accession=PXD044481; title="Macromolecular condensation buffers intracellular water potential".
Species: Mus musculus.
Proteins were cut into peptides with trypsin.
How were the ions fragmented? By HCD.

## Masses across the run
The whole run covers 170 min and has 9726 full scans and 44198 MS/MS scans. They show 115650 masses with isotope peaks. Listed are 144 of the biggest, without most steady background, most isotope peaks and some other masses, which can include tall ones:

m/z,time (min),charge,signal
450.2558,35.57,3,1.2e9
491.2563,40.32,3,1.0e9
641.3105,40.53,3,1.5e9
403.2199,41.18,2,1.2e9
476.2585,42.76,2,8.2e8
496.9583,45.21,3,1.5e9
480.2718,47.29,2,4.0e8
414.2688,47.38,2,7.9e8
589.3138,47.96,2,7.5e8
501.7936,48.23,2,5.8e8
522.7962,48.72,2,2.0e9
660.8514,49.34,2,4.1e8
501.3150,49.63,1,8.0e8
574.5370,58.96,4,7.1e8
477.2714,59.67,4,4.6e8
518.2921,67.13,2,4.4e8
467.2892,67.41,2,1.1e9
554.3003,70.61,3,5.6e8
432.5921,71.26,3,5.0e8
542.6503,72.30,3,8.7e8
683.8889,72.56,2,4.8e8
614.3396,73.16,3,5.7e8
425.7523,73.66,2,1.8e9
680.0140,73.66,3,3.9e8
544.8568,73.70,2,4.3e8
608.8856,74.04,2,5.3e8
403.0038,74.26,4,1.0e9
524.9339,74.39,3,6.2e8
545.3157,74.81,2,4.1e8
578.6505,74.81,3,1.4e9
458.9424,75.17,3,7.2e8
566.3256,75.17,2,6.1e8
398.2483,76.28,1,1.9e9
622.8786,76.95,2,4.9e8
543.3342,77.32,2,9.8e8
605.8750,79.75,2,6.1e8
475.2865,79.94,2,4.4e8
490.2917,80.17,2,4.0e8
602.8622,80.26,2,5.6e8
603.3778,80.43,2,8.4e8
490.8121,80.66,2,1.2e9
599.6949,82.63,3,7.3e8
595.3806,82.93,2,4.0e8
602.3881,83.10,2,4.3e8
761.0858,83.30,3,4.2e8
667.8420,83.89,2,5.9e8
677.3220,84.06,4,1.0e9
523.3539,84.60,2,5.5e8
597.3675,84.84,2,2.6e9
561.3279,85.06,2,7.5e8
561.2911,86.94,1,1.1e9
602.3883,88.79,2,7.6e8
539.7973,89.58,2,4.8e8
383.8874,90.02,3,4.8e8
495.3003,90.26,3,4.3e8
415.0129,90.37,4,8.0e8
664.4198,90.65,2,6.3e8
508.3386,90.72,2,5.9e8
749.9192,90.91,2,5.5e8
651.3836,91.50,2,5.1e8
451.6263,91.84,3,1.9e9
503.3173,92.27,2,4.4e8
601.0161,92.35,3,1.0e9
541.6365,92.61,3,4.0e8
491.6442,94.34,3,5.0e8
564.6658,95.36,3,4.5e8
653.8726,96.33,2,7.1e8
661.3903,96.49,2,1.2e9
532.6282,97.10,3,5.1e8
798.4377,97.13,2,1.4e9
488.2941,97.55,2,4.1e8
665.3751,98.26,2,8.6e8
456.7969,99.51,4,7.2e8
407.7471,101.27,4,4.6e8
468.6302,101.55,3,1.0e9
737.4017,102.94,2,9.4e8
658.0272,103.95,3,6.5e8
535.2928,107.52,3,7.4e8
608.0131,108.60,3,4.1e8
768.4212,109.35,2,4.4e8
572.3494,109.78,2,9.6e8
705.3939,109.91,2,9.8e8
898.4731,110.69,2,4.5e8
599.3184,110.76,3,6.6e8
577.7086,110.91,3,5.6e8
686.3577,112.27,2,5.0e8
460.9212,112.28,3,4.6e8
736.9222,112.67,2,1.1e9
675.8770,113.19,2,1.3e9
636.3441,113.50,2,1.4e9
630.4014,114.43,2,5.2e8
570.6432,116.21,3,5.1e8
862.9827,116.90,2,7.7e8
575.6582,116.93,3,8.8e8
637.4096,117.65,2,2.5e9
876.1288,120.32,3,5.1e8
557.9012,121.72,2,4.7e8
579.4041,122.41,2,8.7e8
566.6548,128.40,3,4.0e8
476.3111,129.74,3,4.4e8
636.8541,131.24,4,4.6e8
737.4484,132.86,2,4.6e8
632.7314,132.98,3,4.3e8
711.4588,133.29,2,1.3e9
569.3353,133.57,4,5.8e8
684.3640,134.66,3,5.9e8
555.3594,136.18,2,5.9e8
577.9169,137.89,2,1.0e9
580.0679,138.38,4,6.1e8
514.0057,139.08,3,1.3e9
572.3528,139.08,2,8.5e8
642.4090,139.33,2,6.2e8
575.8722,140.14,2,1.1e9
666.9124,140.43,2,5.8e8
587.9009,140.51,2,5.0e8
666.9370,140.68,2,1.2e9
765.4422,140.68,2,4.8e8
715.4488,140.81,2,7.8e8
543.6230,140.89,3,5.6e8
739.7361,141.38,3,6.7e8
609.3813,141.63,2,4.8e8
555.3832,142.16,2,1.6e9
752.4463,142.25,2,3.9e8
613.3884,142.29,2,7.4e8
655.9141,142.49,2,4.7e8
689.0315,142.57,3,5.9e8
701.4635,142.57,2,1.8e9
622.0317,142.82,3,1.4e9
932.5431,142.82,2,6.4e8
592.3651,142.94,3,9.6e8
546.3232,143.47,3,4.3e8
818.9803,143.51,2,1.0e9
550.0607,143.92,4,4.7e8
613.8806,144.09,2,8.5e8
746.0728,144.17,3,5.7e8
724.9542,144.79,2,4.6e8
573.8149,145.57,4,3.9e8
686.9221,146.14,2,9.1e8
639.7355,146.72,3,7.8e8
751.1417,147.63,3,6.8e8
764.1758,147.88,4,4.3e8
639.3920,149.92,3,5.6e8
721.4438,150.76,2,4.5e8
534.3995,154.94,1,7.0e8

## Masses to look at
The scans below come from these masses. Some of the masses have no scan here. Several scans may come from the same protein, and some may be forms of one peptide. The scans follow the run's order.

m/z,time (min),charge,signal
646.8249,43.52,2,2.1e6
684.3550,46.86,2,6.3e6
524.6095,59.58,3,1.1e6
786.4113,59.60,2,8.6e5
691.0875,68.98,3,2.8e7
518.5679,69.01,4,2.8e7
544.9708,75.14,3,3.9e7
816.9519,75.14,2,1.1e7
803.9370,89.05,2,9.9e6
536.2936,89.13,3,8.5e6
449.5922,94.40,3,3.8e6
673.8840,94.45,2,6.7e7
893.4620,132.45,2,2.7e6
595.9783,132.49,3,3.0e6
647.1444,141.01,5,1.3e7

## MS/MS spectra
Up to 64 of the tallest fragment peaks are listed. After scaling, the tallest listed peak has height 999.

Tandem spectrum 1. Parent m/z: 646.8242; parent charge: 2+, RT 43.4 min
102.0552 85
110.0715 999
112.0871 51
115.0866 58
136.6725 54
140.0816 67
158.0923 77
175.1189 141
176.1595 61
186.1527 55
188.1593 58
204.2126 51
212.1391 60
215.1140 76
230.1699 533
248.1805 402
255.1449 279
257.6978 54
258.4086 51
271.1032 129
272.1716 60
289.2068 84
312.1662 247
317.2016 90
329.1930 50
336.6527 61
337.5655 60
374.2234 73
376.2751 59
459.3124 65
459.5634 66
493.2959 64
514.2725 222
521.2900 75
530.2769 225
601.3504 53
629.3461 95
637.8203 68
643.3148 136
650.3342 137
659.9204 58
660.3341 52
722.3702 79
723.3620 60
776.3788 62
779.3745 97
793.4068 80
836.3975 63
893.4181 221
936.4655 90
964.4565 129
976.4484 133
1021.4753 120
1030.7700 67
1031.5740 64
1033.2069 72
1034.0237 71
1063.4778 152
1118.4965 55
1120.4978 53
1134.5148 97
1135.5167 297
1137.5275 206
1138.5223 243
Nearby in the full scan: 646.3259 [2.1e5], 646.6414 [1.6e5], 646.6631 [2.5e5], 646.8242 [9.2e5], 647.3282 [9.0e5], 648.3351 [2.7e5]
Peptide candidates:
* [+229.1629]-SGFEEGGAGPR, very high, 99%
Source protein: GRB10-interacting GYF protein 1 (Gigyf1, Q99MR1)
Peak identities: 102.0552 -> immonium E, 112.0871 -> immonium R-NH3, 158.0923 -> y(1)-NH3, 175.1189 -> y(1), 230.1699 -> intact tag, 255.1449 -> y(2)-NH3, 272.1716 -> y(2), 289.2068 -> a(1), 312.1662 -> y(3)-NH3, 317.2016 -> b(1), 329.1930 -> y(3), 374.2234 -> b(2), 493.2959 -> a(3), 514.2725 -> y(6), 521.2900 -> b(3), 637.8203 -> p-H2O(2+), 643.3148 -> y(7), 650.3342 -> b(4), 779.3745 -> b(5), 836.3975 -> b(6), 893.4181 -> b(7), 936.4655 -> a(8), 964.4565 -> b(8), 976.4484 -> y(10), 1021.4753 -> b(9)

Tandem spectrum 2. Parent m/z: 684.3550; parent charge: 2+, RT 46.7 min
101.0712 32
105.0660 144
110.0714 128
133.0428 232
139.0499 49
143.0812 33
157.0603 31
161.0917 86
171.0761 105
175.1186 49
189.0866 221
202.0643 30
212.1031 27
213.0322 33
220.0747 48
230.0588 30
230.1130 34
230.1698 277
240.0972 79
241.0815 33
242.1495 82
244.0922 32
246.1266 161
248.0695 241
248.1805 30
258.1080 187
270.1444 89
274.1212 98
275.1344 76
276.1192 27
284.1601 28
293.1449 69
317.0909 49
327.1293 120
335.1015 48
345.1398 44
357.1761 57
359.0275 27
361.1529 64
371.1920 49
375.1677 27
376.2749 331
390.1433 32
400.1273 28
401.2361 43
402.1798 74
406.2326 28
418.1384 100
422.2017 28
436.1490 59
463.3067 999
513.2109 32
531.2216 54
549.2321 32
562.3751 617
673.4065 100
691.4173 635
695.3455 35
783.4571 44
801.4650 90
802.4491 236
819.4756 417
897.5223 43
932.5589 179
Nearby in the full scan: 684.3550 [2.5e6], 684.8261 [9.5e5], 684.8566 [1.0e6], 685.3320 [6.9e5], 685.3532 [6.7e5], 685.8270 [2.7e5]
Peptide candidates:
* TSSC[+57.0215]LQEVSK[+229.1629], very high, 99%
Source protein: Deoxynucleoside triphosphate triphosphohydrolase SAMHD1 (Samhd1, Q60710)
Peak identities: 101.0712 -> immonium Q, 133.0428 -> immonium C(cam), 161.0917 -> a(2), 171.0761 -> b(2)-H2O, 189.0866 -> b(2), 220.0747 -> SC[+57.0215]-CO internal, 230.0588 -> SC[+57.0215]-H2O internal, 230.1698 -> intact tag, 242.1495 -> LQ internal, 246.1266 -> C[+57.0215]L-CO internal, 248.0695 -> SC[+57.0215] internal, 258.1080 -> b(3)-H2O, 274.1212 -> C[+57.0215]L internal, 276.1192 -> b(3), 317.0909 -> SSC[+57.0215]-H2O internal, 335.1015 -> SSC[+57.0215] internal, 357.1761 -> QEV internal, 361.1529 -> SC[+57.0215]L internal, 371.1920 -> LQE internal, 376.2749 -> y(1), 401.2361 -> y(5)-H2O(2+), 402.1798 -> C[+57.0215]LQ internal, 418.1384 -> b(4)-H2O, 436.1490 -> b(4), 463.3067 -> y(2), 531.2216 -> b(5)-H2O, 549.2321 -> b(5), 562.3751 -> y(3), 673.4065 -> y(4)-H2O, 691.4173 -> y(4), 801.4650 -> y(5)-H2O, 802.4491 -> y(5)-NH3, 819.4756 -> y(5), 932.5589 -> y(6)

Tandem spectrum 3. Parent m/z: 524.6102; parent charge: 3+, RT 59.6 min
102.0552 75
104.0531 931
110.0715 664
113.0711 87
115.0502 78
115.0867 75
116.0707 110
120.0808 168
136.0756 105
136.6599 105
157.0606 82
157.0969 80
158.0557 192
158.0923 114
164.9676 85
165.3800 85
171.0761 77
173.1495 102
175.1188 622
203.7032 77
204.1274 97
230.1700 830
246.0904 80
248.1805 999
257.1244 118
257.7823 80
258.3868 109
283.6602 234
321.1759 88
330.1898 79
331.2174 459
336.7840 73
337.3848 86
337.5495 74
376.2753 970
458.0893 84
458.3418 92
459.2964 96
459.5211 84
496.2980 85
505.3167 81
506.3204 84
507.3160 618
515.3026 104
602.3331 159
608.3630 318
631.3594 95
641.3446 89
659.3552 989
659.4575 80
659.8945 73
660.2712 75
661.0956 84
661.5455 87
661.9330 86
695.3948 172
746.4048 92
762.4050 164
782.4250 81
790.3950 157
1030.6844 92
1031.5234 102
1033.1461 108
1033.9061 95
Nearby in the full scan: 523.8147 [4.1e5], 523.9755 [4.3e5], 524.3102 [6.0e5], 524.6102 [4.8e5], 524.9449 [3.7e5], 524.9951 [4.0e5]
Peptide candidates:
* [+229.1629]-TPSSGMSSTMK[+229.1629], very high, 99%
Source protein: E3 ubiquitin-protein ligase UBR4 (Ubr4, A2AN08)
Peak identities: 104.0531 -> immonium M, 230.1700 -> intact tag, 331.2174 -> b(1), 376.2753 -> y(1), 507.3160 -> y(2), 515.3026 -> b(3), 602.3331 -> b(4), 608.3630 -> y(3), 631.3594 -> a(5), 641.3446 -> b(5)-H2O, 659.3552 -> b(5), 695.3948 -> y(4), 762.4050 -> a(6), 782.4250 -> y(5), 790.3950 -> b(6)

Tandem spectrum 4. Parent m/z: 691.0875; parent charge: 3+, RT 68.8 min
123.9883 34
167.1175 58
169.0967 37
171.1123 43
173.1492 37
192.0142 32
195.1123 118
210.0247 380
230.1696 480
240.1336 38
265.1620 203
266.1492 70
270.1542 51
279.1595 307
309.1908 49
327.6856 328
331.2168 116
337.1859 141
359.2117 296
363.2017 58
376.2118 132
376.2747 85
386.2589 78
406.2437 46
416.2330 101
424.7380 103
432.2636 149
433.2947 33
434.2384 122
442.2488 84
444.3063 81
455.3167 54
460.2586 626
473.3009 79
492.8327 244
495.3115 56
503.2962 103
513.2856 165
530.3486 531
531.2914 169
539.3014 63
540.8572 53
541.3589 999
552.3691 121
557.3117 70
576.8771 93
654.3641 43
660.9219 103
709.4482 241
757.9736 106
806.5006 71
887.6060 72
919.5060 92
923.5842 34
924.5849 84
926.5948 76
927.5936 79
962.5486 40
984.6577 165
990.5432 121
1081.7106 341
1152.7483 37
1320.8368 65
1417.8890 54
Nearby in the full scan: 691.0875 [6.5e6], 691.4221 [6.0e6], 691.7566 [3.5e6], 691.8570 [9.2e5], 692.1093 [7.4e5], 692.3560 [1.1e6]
Peptide candidates:
* [+229.1629]-ETPPPPAAPPK[+229.1629]PGK[+229.1629], very high, 99%
Source protein: Ras association (RalGDS/AF-6) and pleckstrin homology domains 1 (Raph1, F2Z3U3)
Peak identities: 167.1175 -> PP-CO internal, 169.0967 -> PA internal, 195.1123 -> PP internal, 230.1696 -> intact tag, 240.1336 -> PAA internal, 266.1492 -> PPA internal, 331.2168 -> a(1), 337.1859 -> PPAA internal, 359.2117 -> b(1), 363.2017 -> PPPA internal, 376.2747 -> y(1), 432.2636 -> a(2), 433.2947 -> y(2), 434.2384 -> PPPAA internal, 442.2488 -> b(2)-H2O, 444.3063 -> y(4)(2+), 455.3167 -> PK[+229.1629] internal, 460.2586 -> b(2), 492.8327 -> y(5)(2+), 530.3486 -> y(3), 531.2914 -> PPPPAA internal, 539.3014 -> b(3)-H2O, 541.3589 -> y(6)(2+), 552.3691 -> PPK[+229.1629] internal, 557.3117 -> b(3), 576.8771 -> y(7)(2+), 654.3641 -> b(4), 660.9219 -> y(9)(2+), 709.4482 -> y(10)(2+), 757.9736 -> y(11)(2+), 806.5006 -> y(12)(2+), 887.6060 -> y(4), 919.5060 -> b(7), 962.5486 -> a(8), 984.6577 -> y(5), 990.5432 -> b(8), 1081.7106 -> y(6), 1152.7483 -> y(7), 1320.8368 -> y(9), 1417.8890 -> y(10)

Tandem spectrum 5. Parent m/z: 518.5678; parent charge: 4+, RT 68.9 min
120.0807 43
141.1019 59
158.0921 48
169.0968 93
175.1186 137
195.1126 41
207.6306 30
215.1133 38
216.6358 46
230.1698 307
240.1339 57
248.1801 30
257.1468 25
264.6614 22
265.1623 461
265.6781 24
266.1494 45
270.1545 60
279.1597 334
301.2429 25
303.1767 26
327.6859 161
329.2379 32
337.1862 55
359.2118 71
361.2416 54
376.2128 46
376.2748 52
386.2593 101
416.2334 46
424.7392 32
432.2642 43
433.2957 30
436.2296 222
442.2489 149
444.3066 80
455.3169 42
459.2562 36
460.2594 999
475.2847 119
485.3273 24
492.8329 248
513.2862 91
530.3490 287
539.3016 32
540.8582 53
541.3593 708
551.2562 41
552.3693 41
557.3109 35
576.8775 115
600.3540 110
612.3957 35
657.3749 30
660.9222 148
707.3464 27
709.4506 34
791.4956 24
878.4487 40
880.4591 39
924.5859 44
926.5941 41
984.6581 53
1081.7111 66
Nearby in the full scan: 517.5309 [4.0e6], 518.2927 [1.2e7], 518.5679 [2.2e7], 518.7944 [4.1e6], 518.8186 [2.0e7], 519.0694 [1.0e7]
The same neutral mass as scan 4, at another charge and at about the same time. Shared peaks include that scan's y(4)(2+), y(5), y(5)(2+), y(6), y(6)(2+), y(7)(2+), y(9)(2+) and y(10)(2+).
Peptide candidates:
* [+229.1629]-ETPPPPAAPPK[+229.1629]PGK[+229.1629], very high, 99%
Source protein: Ras association (RalGDS/AF-6) and pleckstrin homology domains 1 (Raph1, F2Z3U3)
Peak identities: 141.1019 -> PA-CO internal, 169.0968 -> PA internal, 195.1126 -> PP internal, 230.1698 -> intact tag, 240.1339 -> PAA internal, 265.6781 -> y(3)(2+), 266.1494 -> PPA internal, 337.1862 -> PPAA internal, 359.2118 -> b(1), 361.2416 -> y(6)(3+), 376.2748 -> y(1), 432.2642 -> a(2), 433.2957 -> y(2), 442.2489 -> b(2)-H2O, 444.3066 -> y(4)(2+), 455.3169 -> PK[+229.1629] internal, 460.2594 -> b(2), 492.8329 -> y(5)(2+), 530.3490 -> y(3), 539.3016 -> b(3)-H2O, 541.3593 -> y(6)(2+), 552.3693 -> PPK[+229.1629] internal, 557.3109 -> b(3), 576.8775 -> y(7)(2+), 612.3957 -> y(8)(2+), 660.9222 -> y(9)(2+), 709.4506 -> y(10)(2+), 791.4956 -> PAAPPK[+229.1629] internal, 984.6581 -> y(5), 1081.7111 -> y(6)

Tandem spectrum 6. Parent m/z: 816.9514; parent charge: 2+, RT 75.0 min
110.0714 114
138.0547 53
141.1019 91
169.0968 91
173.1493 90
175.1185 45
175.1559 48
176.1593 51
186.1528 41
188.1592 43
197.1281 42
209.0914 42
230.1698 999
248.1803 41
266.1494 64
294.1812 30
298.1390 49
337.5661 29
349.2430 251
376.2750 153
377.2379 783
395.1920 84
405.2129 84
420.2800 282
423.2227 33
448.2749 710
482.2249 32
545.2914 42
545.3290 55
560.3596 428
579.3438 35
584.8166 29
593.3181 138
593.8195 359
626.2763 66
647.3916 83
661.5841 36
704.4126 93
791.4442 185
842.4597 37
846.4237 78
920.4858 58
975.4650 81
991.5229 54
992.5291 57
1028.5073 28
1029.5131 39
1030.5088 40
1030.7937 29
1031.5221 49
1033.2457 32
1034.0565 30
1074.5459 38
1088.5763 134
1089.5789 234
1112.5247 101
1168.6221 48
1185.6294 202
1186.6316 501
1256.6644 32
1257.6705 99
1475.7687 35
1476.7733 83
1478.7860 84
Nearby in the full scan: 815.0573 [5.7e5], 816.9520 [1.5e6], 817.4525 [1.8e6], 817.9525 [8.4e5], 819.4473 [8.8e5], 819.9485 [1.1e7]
Peptide candidates:
* [+229.1629]-FAPPAESGSPSK[+229.1629], very high, 99%
Source protein: Ras association (RalGDS/AF-6) and pleckstrin homology domains 1 (Raph1, F2Z3U3)
Peak identities: 141.1019 -> AP-CO internal, 169.0968 -> AP internal, 230.1698 -> intact tag, 266.1494 -> APP internal, 298.1390 -> PAE internal, 349.2430 -> a(1), 376.2750 -> y(1), 377.2379 -> b(1), 395.1920 -> PPAE internal, 420.2800 -> a(2), 448.2749 -> b(2), 482.2249 -> PPAES internal, 545.3290 -> b(3), 560.3596 -> y(3), 593.3181 -> y(10)(2+), 647.3916 -> y(4), 704.4126 -> y(5), 791.4442 -> y(6), 842.4597 -> b(6), 920.4858 -> y(7), 991.5229 -> y(8), 992.5291 -> y(8)+i, 1088.5763 -> y(9), 1185.6294 -> y(10), 1256.6644 -> y(11)

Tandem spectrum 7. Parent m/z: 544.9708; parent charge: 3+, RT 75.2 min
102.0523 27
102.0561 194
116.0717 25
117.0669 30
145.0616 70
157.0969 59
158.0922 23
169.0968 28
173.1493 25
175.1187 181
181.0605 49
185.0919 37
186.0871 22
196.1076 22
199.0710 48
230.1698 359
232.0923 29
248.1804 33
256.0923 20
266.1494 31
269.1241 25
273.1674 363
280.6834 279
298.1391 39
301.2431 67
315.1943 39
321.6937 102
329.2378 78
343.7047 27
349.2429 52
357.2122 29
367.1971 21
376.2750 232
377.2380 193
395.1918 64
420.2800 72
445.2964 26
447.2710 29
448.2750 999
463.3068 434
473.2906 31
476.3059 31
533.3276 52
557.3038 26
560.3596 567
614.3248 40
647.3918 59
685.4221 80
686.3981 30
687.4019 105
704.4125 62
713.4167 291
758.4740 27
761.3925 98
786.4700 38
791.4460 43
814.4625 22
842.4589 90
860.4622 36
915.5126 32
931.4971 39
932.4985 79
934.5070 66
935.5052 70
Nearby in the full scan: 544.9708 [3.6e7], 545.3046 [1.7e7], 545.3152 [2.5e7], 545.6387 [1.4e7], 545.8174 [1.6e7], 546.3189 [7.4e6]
The same neutral mass as scan 6, in a different charge state and at about the same time. Recurring here: that scan's b(1), b(2), b(6), y(1), y(3), y(4), y(5) and y(6).
Peptide candidates:
* [+229.1629]-FAPPAESGSPSK[+229.1629], very high, 99%
Source protein: Ras association (RalGDS/AF-6) and pleckstrin homology domains 1 (Raph1, F2Z3U3)
Peak identities: 102.0561 -> immonium E, 117.0669 -> SG-CO internal, 145.0616 -> SG internal, 157.0969 -> SP-CO internal, 169.0968 -> AP internal, 185.0919 -> SP internal, 230.1698 -> intact tag, 232.0923 -> SGS internal, 266.1494 -> APP internal, 280.6834 -> y(3)(2+), 298.1391 -> PAE internal, 315.1943 -> y(4)-H2O(2+), 343.7047 -> y(5)-H2O(2+), 349.2429 -> a(1), 376.2750 -> y(1), 377.2380 -> b(1), 395.1918 -> PPAE internal, 420.2800 -> a(2), 445.2964 -> y(2)-H2O, 448.2750 -> b(2), 463.3068 -> y(2), 560.3596 -> y(3), 647.3918 -> y(4), 685.4221 -> a(5), 686.3981 -> y(5)-H2O, 704.4125 -> y(5), 713.4167 -> b(5), 791.4460 -> y(6), 814.4625 -> a(6), 842.4589 -> b(6)
Likely interfering peptide: [+229.1629]-VFGPGVER (2+, m/z 545.32): 175.1187 -> y(1), 476.3059 -> b(2), 533.3276 -> b(3), 557.3038 -> y(5), 614.3248 -> y(6), 687.4019 -> b(5), 761.3925 -> y(7), 786.4700 -> b(6), 915.5126 -> b(7)

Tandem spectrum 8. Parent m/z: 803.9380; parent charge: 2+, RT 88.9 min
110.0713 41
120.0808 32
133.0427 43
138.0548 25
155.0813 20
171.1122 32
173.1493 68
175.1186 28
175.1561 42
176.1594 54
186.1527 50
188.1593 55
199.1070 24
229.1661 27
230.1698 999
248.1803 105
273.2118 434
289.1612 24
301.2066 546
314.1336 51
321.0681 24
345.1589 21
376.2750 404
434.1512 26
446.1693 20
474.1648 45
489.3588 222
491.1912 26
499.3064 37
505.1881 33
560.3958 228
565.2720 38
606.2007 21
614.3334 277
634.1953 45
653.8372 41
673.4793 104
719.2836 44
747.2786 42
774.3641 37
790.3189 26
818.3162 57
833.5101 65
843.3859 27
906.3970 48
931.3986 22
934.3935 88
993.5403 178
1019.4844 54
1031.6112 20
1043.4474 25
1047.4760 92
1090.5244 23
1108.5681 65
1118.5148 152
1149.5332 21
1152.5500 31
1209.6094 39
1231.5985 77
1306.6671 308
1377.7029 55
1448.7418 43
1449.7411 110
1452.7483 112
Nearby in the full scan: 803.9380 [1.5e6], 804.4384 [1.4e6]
Peptide candidates:
* [+229.1629]-APTDC[+57.0215]C[+57.0215]LALK[+229.1629], very high, 99%
Source protein: Ras association (RalGDS/AF-6) and pleckstrin homology domains 1 (Raph1, F2Z3U3)
Peak identities: 133.0427 -> immonium C(cam), 171.1122 -> PT-CO internal, 199.1070 -> PT internal, 230.1698 -> intact tag, 273.2118 -> a(1), 301.2066 -> b(1), 314.1336 -> PTD internal, 321.0681 -> C[+57.0215]C[+57.0215] internal, 345.1589 -> C[+57.0215]LA internal, 376.2750 -> y(1), 434.1512 -> C[+57.0215]C[+57.0215]L internal, 474.1648 -> PTDC[+57.0215] internal, 489.3588 -> y(2), 499.3064 -> b(3), 505.1881 -> C[+57.0215]C[+57.0215]LA internal, 560.3958 -> y(3), 614.3334 -> b(4), 634.1953 -> PTDC[+57.0215]C[+57.0215] internal, 653.8372 -> y(9)(2+), 673.4793 -> y(4), 747.2786 -> PTDC[+57.0215]C[+57.0215]L internal, 774.3641 -> b(5), 833.5101 -> y(5), 906.3970 -> a(6), 934.3935 -> b(6), 993.5403 -> y(6), 1019.4844 -> a(7), 1047.4760 -> b(7), 1090.5244 -> a(8), 1108.5681 -> y(7), 1118.5148 -> b(8), 1209.6094 -> y(8), 1231.5985 -> b(9), 1306.6671 -> y(9)

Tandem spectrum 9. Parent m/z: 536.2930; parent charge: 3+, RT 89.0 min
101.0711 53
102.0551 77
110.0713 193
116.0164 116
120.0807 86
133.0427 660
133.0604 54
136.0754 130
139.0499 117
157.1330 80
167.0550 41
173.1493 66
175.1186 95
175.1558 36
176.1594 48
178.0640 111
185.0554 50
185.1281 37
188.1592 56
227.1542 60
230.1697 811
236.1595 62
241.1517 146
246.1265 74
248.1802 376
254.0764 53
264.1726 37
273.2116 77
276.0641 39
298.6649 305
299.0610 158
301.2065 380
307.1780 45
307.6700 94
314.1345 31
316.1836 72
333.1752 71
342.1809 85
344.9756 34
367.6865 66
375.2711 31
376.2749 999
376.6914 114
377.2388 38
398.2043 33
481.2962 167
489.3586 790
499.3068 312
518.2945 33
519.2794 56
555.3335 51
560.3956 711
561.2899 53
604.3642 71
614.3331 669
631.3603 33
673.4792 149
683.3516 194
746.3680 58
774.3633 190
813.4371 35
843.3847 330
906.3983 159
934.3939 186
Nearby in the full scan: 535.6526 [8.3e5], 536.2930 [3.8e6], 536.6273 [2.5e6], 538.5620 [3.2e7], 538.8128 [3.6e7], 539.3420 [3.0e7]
The same neutral mass as scan 8, in a different charge state and at about the same time. Shared peaks include that scan's b(3), b(4), b(5), b(6), y(1), y(2), y(3) and y(4).
Peptide candidates:
* [+229.1629]-APTDC[+57.0215]C[+57.0215]LALK[+229.1629], very high, 99%
Source protein: Ras association (RalGDS/AF-6) and pleckstrin homology domains 1 (Raph1, F2Z3U3)
Peak identities: 133.0427 -> immonium C(cam), 157.1330 -> LA-CO internal, 185.1281 -> LA internal, 230.1697 -> intact tag, 273.2116 -> a(1), 276.0641 -> DC[+57.0215] internal, 301.2065 -> b(1), 314.1345 -> PTD internal, 376.2749 -> y(1), 481.2962 -> b(3)-H2O, 489.3586 -> y(2), 499.3068 -> b(3), 560.3956 -> y(3), 614.3331 -> b(4), 673.4792 -> y(4), 746.3680 -> a(5), 774.3633 -> b(5), 906.3983 -> a(6), 934.3939 -> b(6)

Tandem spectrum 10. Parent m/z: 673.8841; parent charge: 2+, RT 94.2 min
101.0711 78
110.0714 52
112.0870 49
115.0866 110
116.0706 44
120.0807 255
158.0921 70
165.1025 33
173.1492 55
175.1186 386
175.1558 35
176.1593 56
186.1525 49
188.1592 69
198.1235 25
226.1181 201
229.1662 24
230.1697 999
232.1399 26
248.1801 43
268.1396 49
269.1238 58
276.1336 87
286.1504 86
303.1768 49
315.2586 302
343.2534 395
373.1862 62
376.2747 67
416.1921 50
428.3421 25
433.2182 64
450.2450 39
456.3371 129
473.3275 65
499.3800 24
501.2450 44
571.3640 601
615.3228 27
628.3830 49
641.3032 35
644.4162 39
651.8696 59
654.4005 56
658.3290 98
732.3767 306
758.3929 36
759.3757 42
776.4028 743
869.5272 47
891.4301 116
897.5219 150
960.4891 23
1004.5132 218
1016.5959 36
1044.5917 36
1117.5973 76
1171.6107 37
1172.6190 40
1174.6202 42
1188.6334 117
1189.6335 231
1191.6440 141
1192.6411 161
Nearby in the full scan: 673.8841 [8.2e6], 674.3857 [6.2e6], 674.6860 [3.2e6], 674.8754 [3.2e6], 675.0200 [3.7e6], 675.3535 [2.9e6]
Peptide candidates:
* [+229.1629]-IIDTPQFQR, very high, 99%
Source protein: Deoxynucleoside triphosphate triphosphohydrolase SAMHD1 (Samhd1, Q60710)
Peak identities: 101.0711 -> immonium Q, 112.0870 -> immonium R-NH3, 120.0807 -> immonium F, 158.0921 -> y(1)-NH3, 175.1186 -> y(1), 198.1235 -> PQ-CO internal, 226.1181 -> PQ internal, 230.1697 -> intact tag, 276.1336 -> QF internal, 286.1504 -> y(2)-NH3, 303.1768 -> y(2), 315.2586 -> a(1), 343.2534 -> b(1), 373.1862 -> PQF internal, 428.3421 -> a(2), 433.2182 -> y(3)-NH3, 450.2450 -> y(3), 456.3371 -> b(2), 501.2450 -> PQFQ internal, 571.3640 -> b(3), 654.4005 -> b(4)-H2O, 658.3290 -> y(5)-NH3, 758.3929 -> y(6)-H2O, 759.3757 -> y(6)-NH3, 776.4028 -> y(6), 869.5272 -> a(6), 891.4301 -> y(7), 897.5219 -> b(6), 1004.5132 -> y(8), 1016.5959 -> a(7), 1044.5917 -> b(7)

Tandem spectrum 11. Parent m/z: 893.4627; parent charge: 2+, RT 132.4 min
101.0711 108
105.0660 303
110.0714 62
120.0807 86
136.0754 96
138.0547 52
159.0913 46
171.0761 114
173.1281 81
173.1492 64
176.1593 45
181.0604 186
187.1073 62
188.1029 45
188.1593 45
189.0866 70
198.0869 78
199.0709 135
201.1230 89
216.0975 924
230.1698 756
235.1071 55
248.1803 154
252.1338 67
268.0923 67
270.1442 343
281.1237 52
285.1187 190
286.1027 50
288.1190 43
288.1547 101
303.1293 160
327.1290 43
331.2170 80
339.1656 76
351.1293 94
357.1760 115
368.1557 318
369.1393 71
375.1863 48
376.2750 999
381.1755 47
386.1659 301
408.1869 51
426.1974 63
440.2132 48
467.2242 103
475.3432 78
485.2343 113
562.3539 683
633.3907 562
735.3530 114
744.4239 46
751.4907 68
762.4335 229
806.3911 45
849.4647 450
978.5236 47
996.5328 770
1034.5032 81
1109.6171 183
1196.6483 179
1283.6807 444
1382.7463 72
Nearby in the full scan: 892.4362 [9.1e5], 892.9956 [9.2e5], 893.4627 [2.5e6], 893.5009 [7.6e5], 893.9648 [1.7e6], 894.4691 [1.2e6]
Peptide candidates:
* SQSTVSSIFSEAWK[+229.1629], very high, 99%
Source protein: Ras association (RalGDS/AF-6) and pleckstrin homology domains 1 (Raph1, F2Z3U3)
Peak identities: 101.0711 -> immonium Q, 120.0807 -> immonium F, 159.0913 -> immonium W, 171.0761 -> ST-H2O internal, 173.1281 -> TV-CO internal, 187.1073 -> VS internal, 188.1029 -> a(2), 189.0866 -> ST internal, 198.0869 -> b(2)-H2O, 199.0709 -> b(2)-NH3, 201.1230 -> TV internal, 216.0975 -> b(2), 230.1698 -> intact tag, 235.1071 -> FS internal, 270.1442 -> STV-H2O internal, 285.1187 -> b(3)-H2O, 286.1027 -> b(3)-NH3, 288.1190 -> SEA internal, 288.1547 -> STV internal, 303.1293 -> b(3), 375.1863 -> STVS internal, 376.2750 -> y(1), 386.1659 -> b(4)-H2O, 485.2343 -> b(5)-H2O, 562.3539 -> y(2), 633.3907 -> y(3), 744.4239 -> y(4)-H2O, 762.4335 -> y(4), 849.4647 -> y(5), 978.5236 -> y(6)-H2O, 996.5328 -> y(6), 1109.6171 -> y(7), 1196.6483 -> y(8), 1283.6807 -> y(9), 1382.7463 -> y(10)

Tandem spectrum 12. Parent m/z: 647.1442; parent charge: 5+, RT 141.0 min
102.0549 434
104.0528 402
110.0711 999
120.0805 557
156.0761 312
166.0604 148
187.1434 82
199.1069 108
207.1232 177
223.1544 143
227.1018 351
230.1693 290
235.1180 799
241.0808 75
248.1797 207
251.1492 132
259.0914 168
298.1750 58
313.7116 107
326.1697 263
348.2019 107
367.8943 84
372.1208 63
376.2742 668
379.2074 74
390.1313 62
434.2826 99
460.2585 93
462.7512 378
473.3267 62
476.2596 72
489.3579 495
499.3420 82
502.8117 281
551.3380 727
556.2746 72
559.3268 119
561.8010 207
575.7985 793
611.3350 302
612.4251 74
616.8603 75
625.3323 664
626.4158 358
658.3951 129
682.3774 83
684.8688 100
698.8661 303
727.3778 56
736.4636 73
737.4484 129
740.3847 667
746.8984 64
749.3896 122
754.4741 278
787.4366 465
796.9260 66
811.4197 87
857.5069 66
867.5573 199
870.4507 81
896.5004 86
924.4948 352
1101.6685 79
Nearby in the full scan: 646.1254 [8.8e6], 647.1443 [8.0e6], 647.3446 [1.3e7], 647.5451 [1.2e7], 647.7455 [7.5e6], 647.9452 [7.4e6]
Peptide candidates:
* [+229.1629]-TEVVEHPEVFTIEEMMPHIQHLK[+229.1629], very high, 99%
Source protein: Prolyl-tRNA synthetase associated domain-containing protein 1 (Prorsd1, Q9D820)
Peak identities: 102.0549 -> immonium E, 104.0528 -> immonium M, 110.0711 -> immonium H, 120.0805 -> immonium F, 199.1069 -> PE-CO internal, 207.1232 -> HP-CO internal, 223.1544 -> HI-CO internal, 227.1018 -> PE internal, 230.1693 -> intact tag, 235.1180 -> HP internal, 241.0808 -> EE-H2O internal, 251.1492 -> HI internal, 259.0914 -> EE internal, 313.7116 -> y(3)(2+), 326.1697 -> PEV internal, 348.2019 -> PHI internal, 367.8943 -> y(7)(3+), 372.1208 -> EEM-H2O internal, 376.2742 -> y(1), 379.2074 -> HIQ internal, 390.1313 -> EEM internal, 434.2826 -> y(5)(2+), 460.2585 -> b(2), 462.7512 -> b(6)(2+), 476.2596 -> PHIQ internal, 489.3579 -> y(2), 502.8117 -> y(6)(2+), 551.3380 -> y(7)(2+), 559.3268 -> b(3), 575.7985 -> b(8)(2+), 616.8603 -> y(8)(2+), 625.3323 -> b(9)(2+), 626.4158 -> y(3), 658.3951 -> b(4), 682.3774 -> y(9)(2+), 698.8661 -> b(10)(2+), 736.4636 -> y(4)-H2O, 737.4484 -> y(4)-NH3, 740.3847 -> b(11)-H2O(2+), 746.8984 -> y(10)(2+), 749.3896 -> b(11)(2+), 754.4741 -> y(4), 787.4366 -> b(5), 796.9260 -> b(12)-H2O(2+), 811.4197 -> y(11)(2+), 867.5573 -> y(5), 870.4507 -> b(13)(2+), 896.5004 -> a(6), 924.4948 -> b(6), 1101.6685 -> y(7)

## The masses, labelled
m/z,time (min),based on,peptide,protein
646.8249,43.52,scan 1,[+229.1629]-SGFEEGGAGPR,Gigyf1
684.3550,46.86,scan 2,TSSC[+57.0215]LQEVSK[+229.1629],Samhd1
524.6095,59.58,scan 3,[+229.1629]-TPSSGMSSTMK[+229.1629],Ubr4
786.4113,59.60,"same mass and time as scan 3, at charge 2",[+229.1629]-TPSSGMSSTMK[+229.1629],Ubr4
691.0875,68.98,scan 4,[+229.1629]-ETPPPPAAPPK[+229.1629]PGK[+229.1629],Raph1
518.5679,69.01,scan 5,[+229.1629]-ETPPPPAAPPK[+229.1629]PGK[+229.1629],Raph1
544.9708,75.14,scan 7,[+229.1629]-FAPPAESGSPSK[+229.1629],Raph1
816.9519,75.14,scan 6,[+229.1629]-FAPPAESGSPSK[+229.1629],Raph1
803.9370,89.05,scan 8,[+229.1629]-APTDC[+57.0215]C[+57.0215]LALK[+229.1629],Raph1
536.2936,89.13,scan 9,[+229.1629]-APTDC[+57.0215]C[+57.0215]LALK[+229.1629],Raph1
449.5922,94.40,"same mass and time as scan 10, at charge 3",[+229.1629]-IIDTPQFQR,Samhd1
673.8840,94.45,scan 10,[+229.1629]-IIDTPQFQR,Samhd1
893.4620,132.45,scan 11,SQSTVSSIFSEAWK[+229.1629],Raph1
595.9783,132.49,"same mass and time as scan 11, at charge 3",SQSTVSSIFSEAWK[+229.1629],Raph1
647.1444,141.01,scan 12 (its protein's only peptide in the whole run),[+229.1629]-TEVVEHPEVFTIEEMMPHIQHLK[+229.1629],Prorsd1 (rests on one peptide)

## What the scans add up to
- Scans 2 and 10: 2 peptides of Deoxynucleoside triphosphate triphosphohydrolase SAMHD1 (Samhd1, Q60710). These scans cover residues 167-175 and 642-651 of its 658 residues.
- Scans 4, 5, 6, 7, 8, 9 and 11: 4 peptides of Ras association (RalGDS/AF-6) and pleckstrin homology domains 1 (Raph1, F2Z3U3). These scans cover residues 463-472, 570-583 and 1019-1044 of its 1266 residues.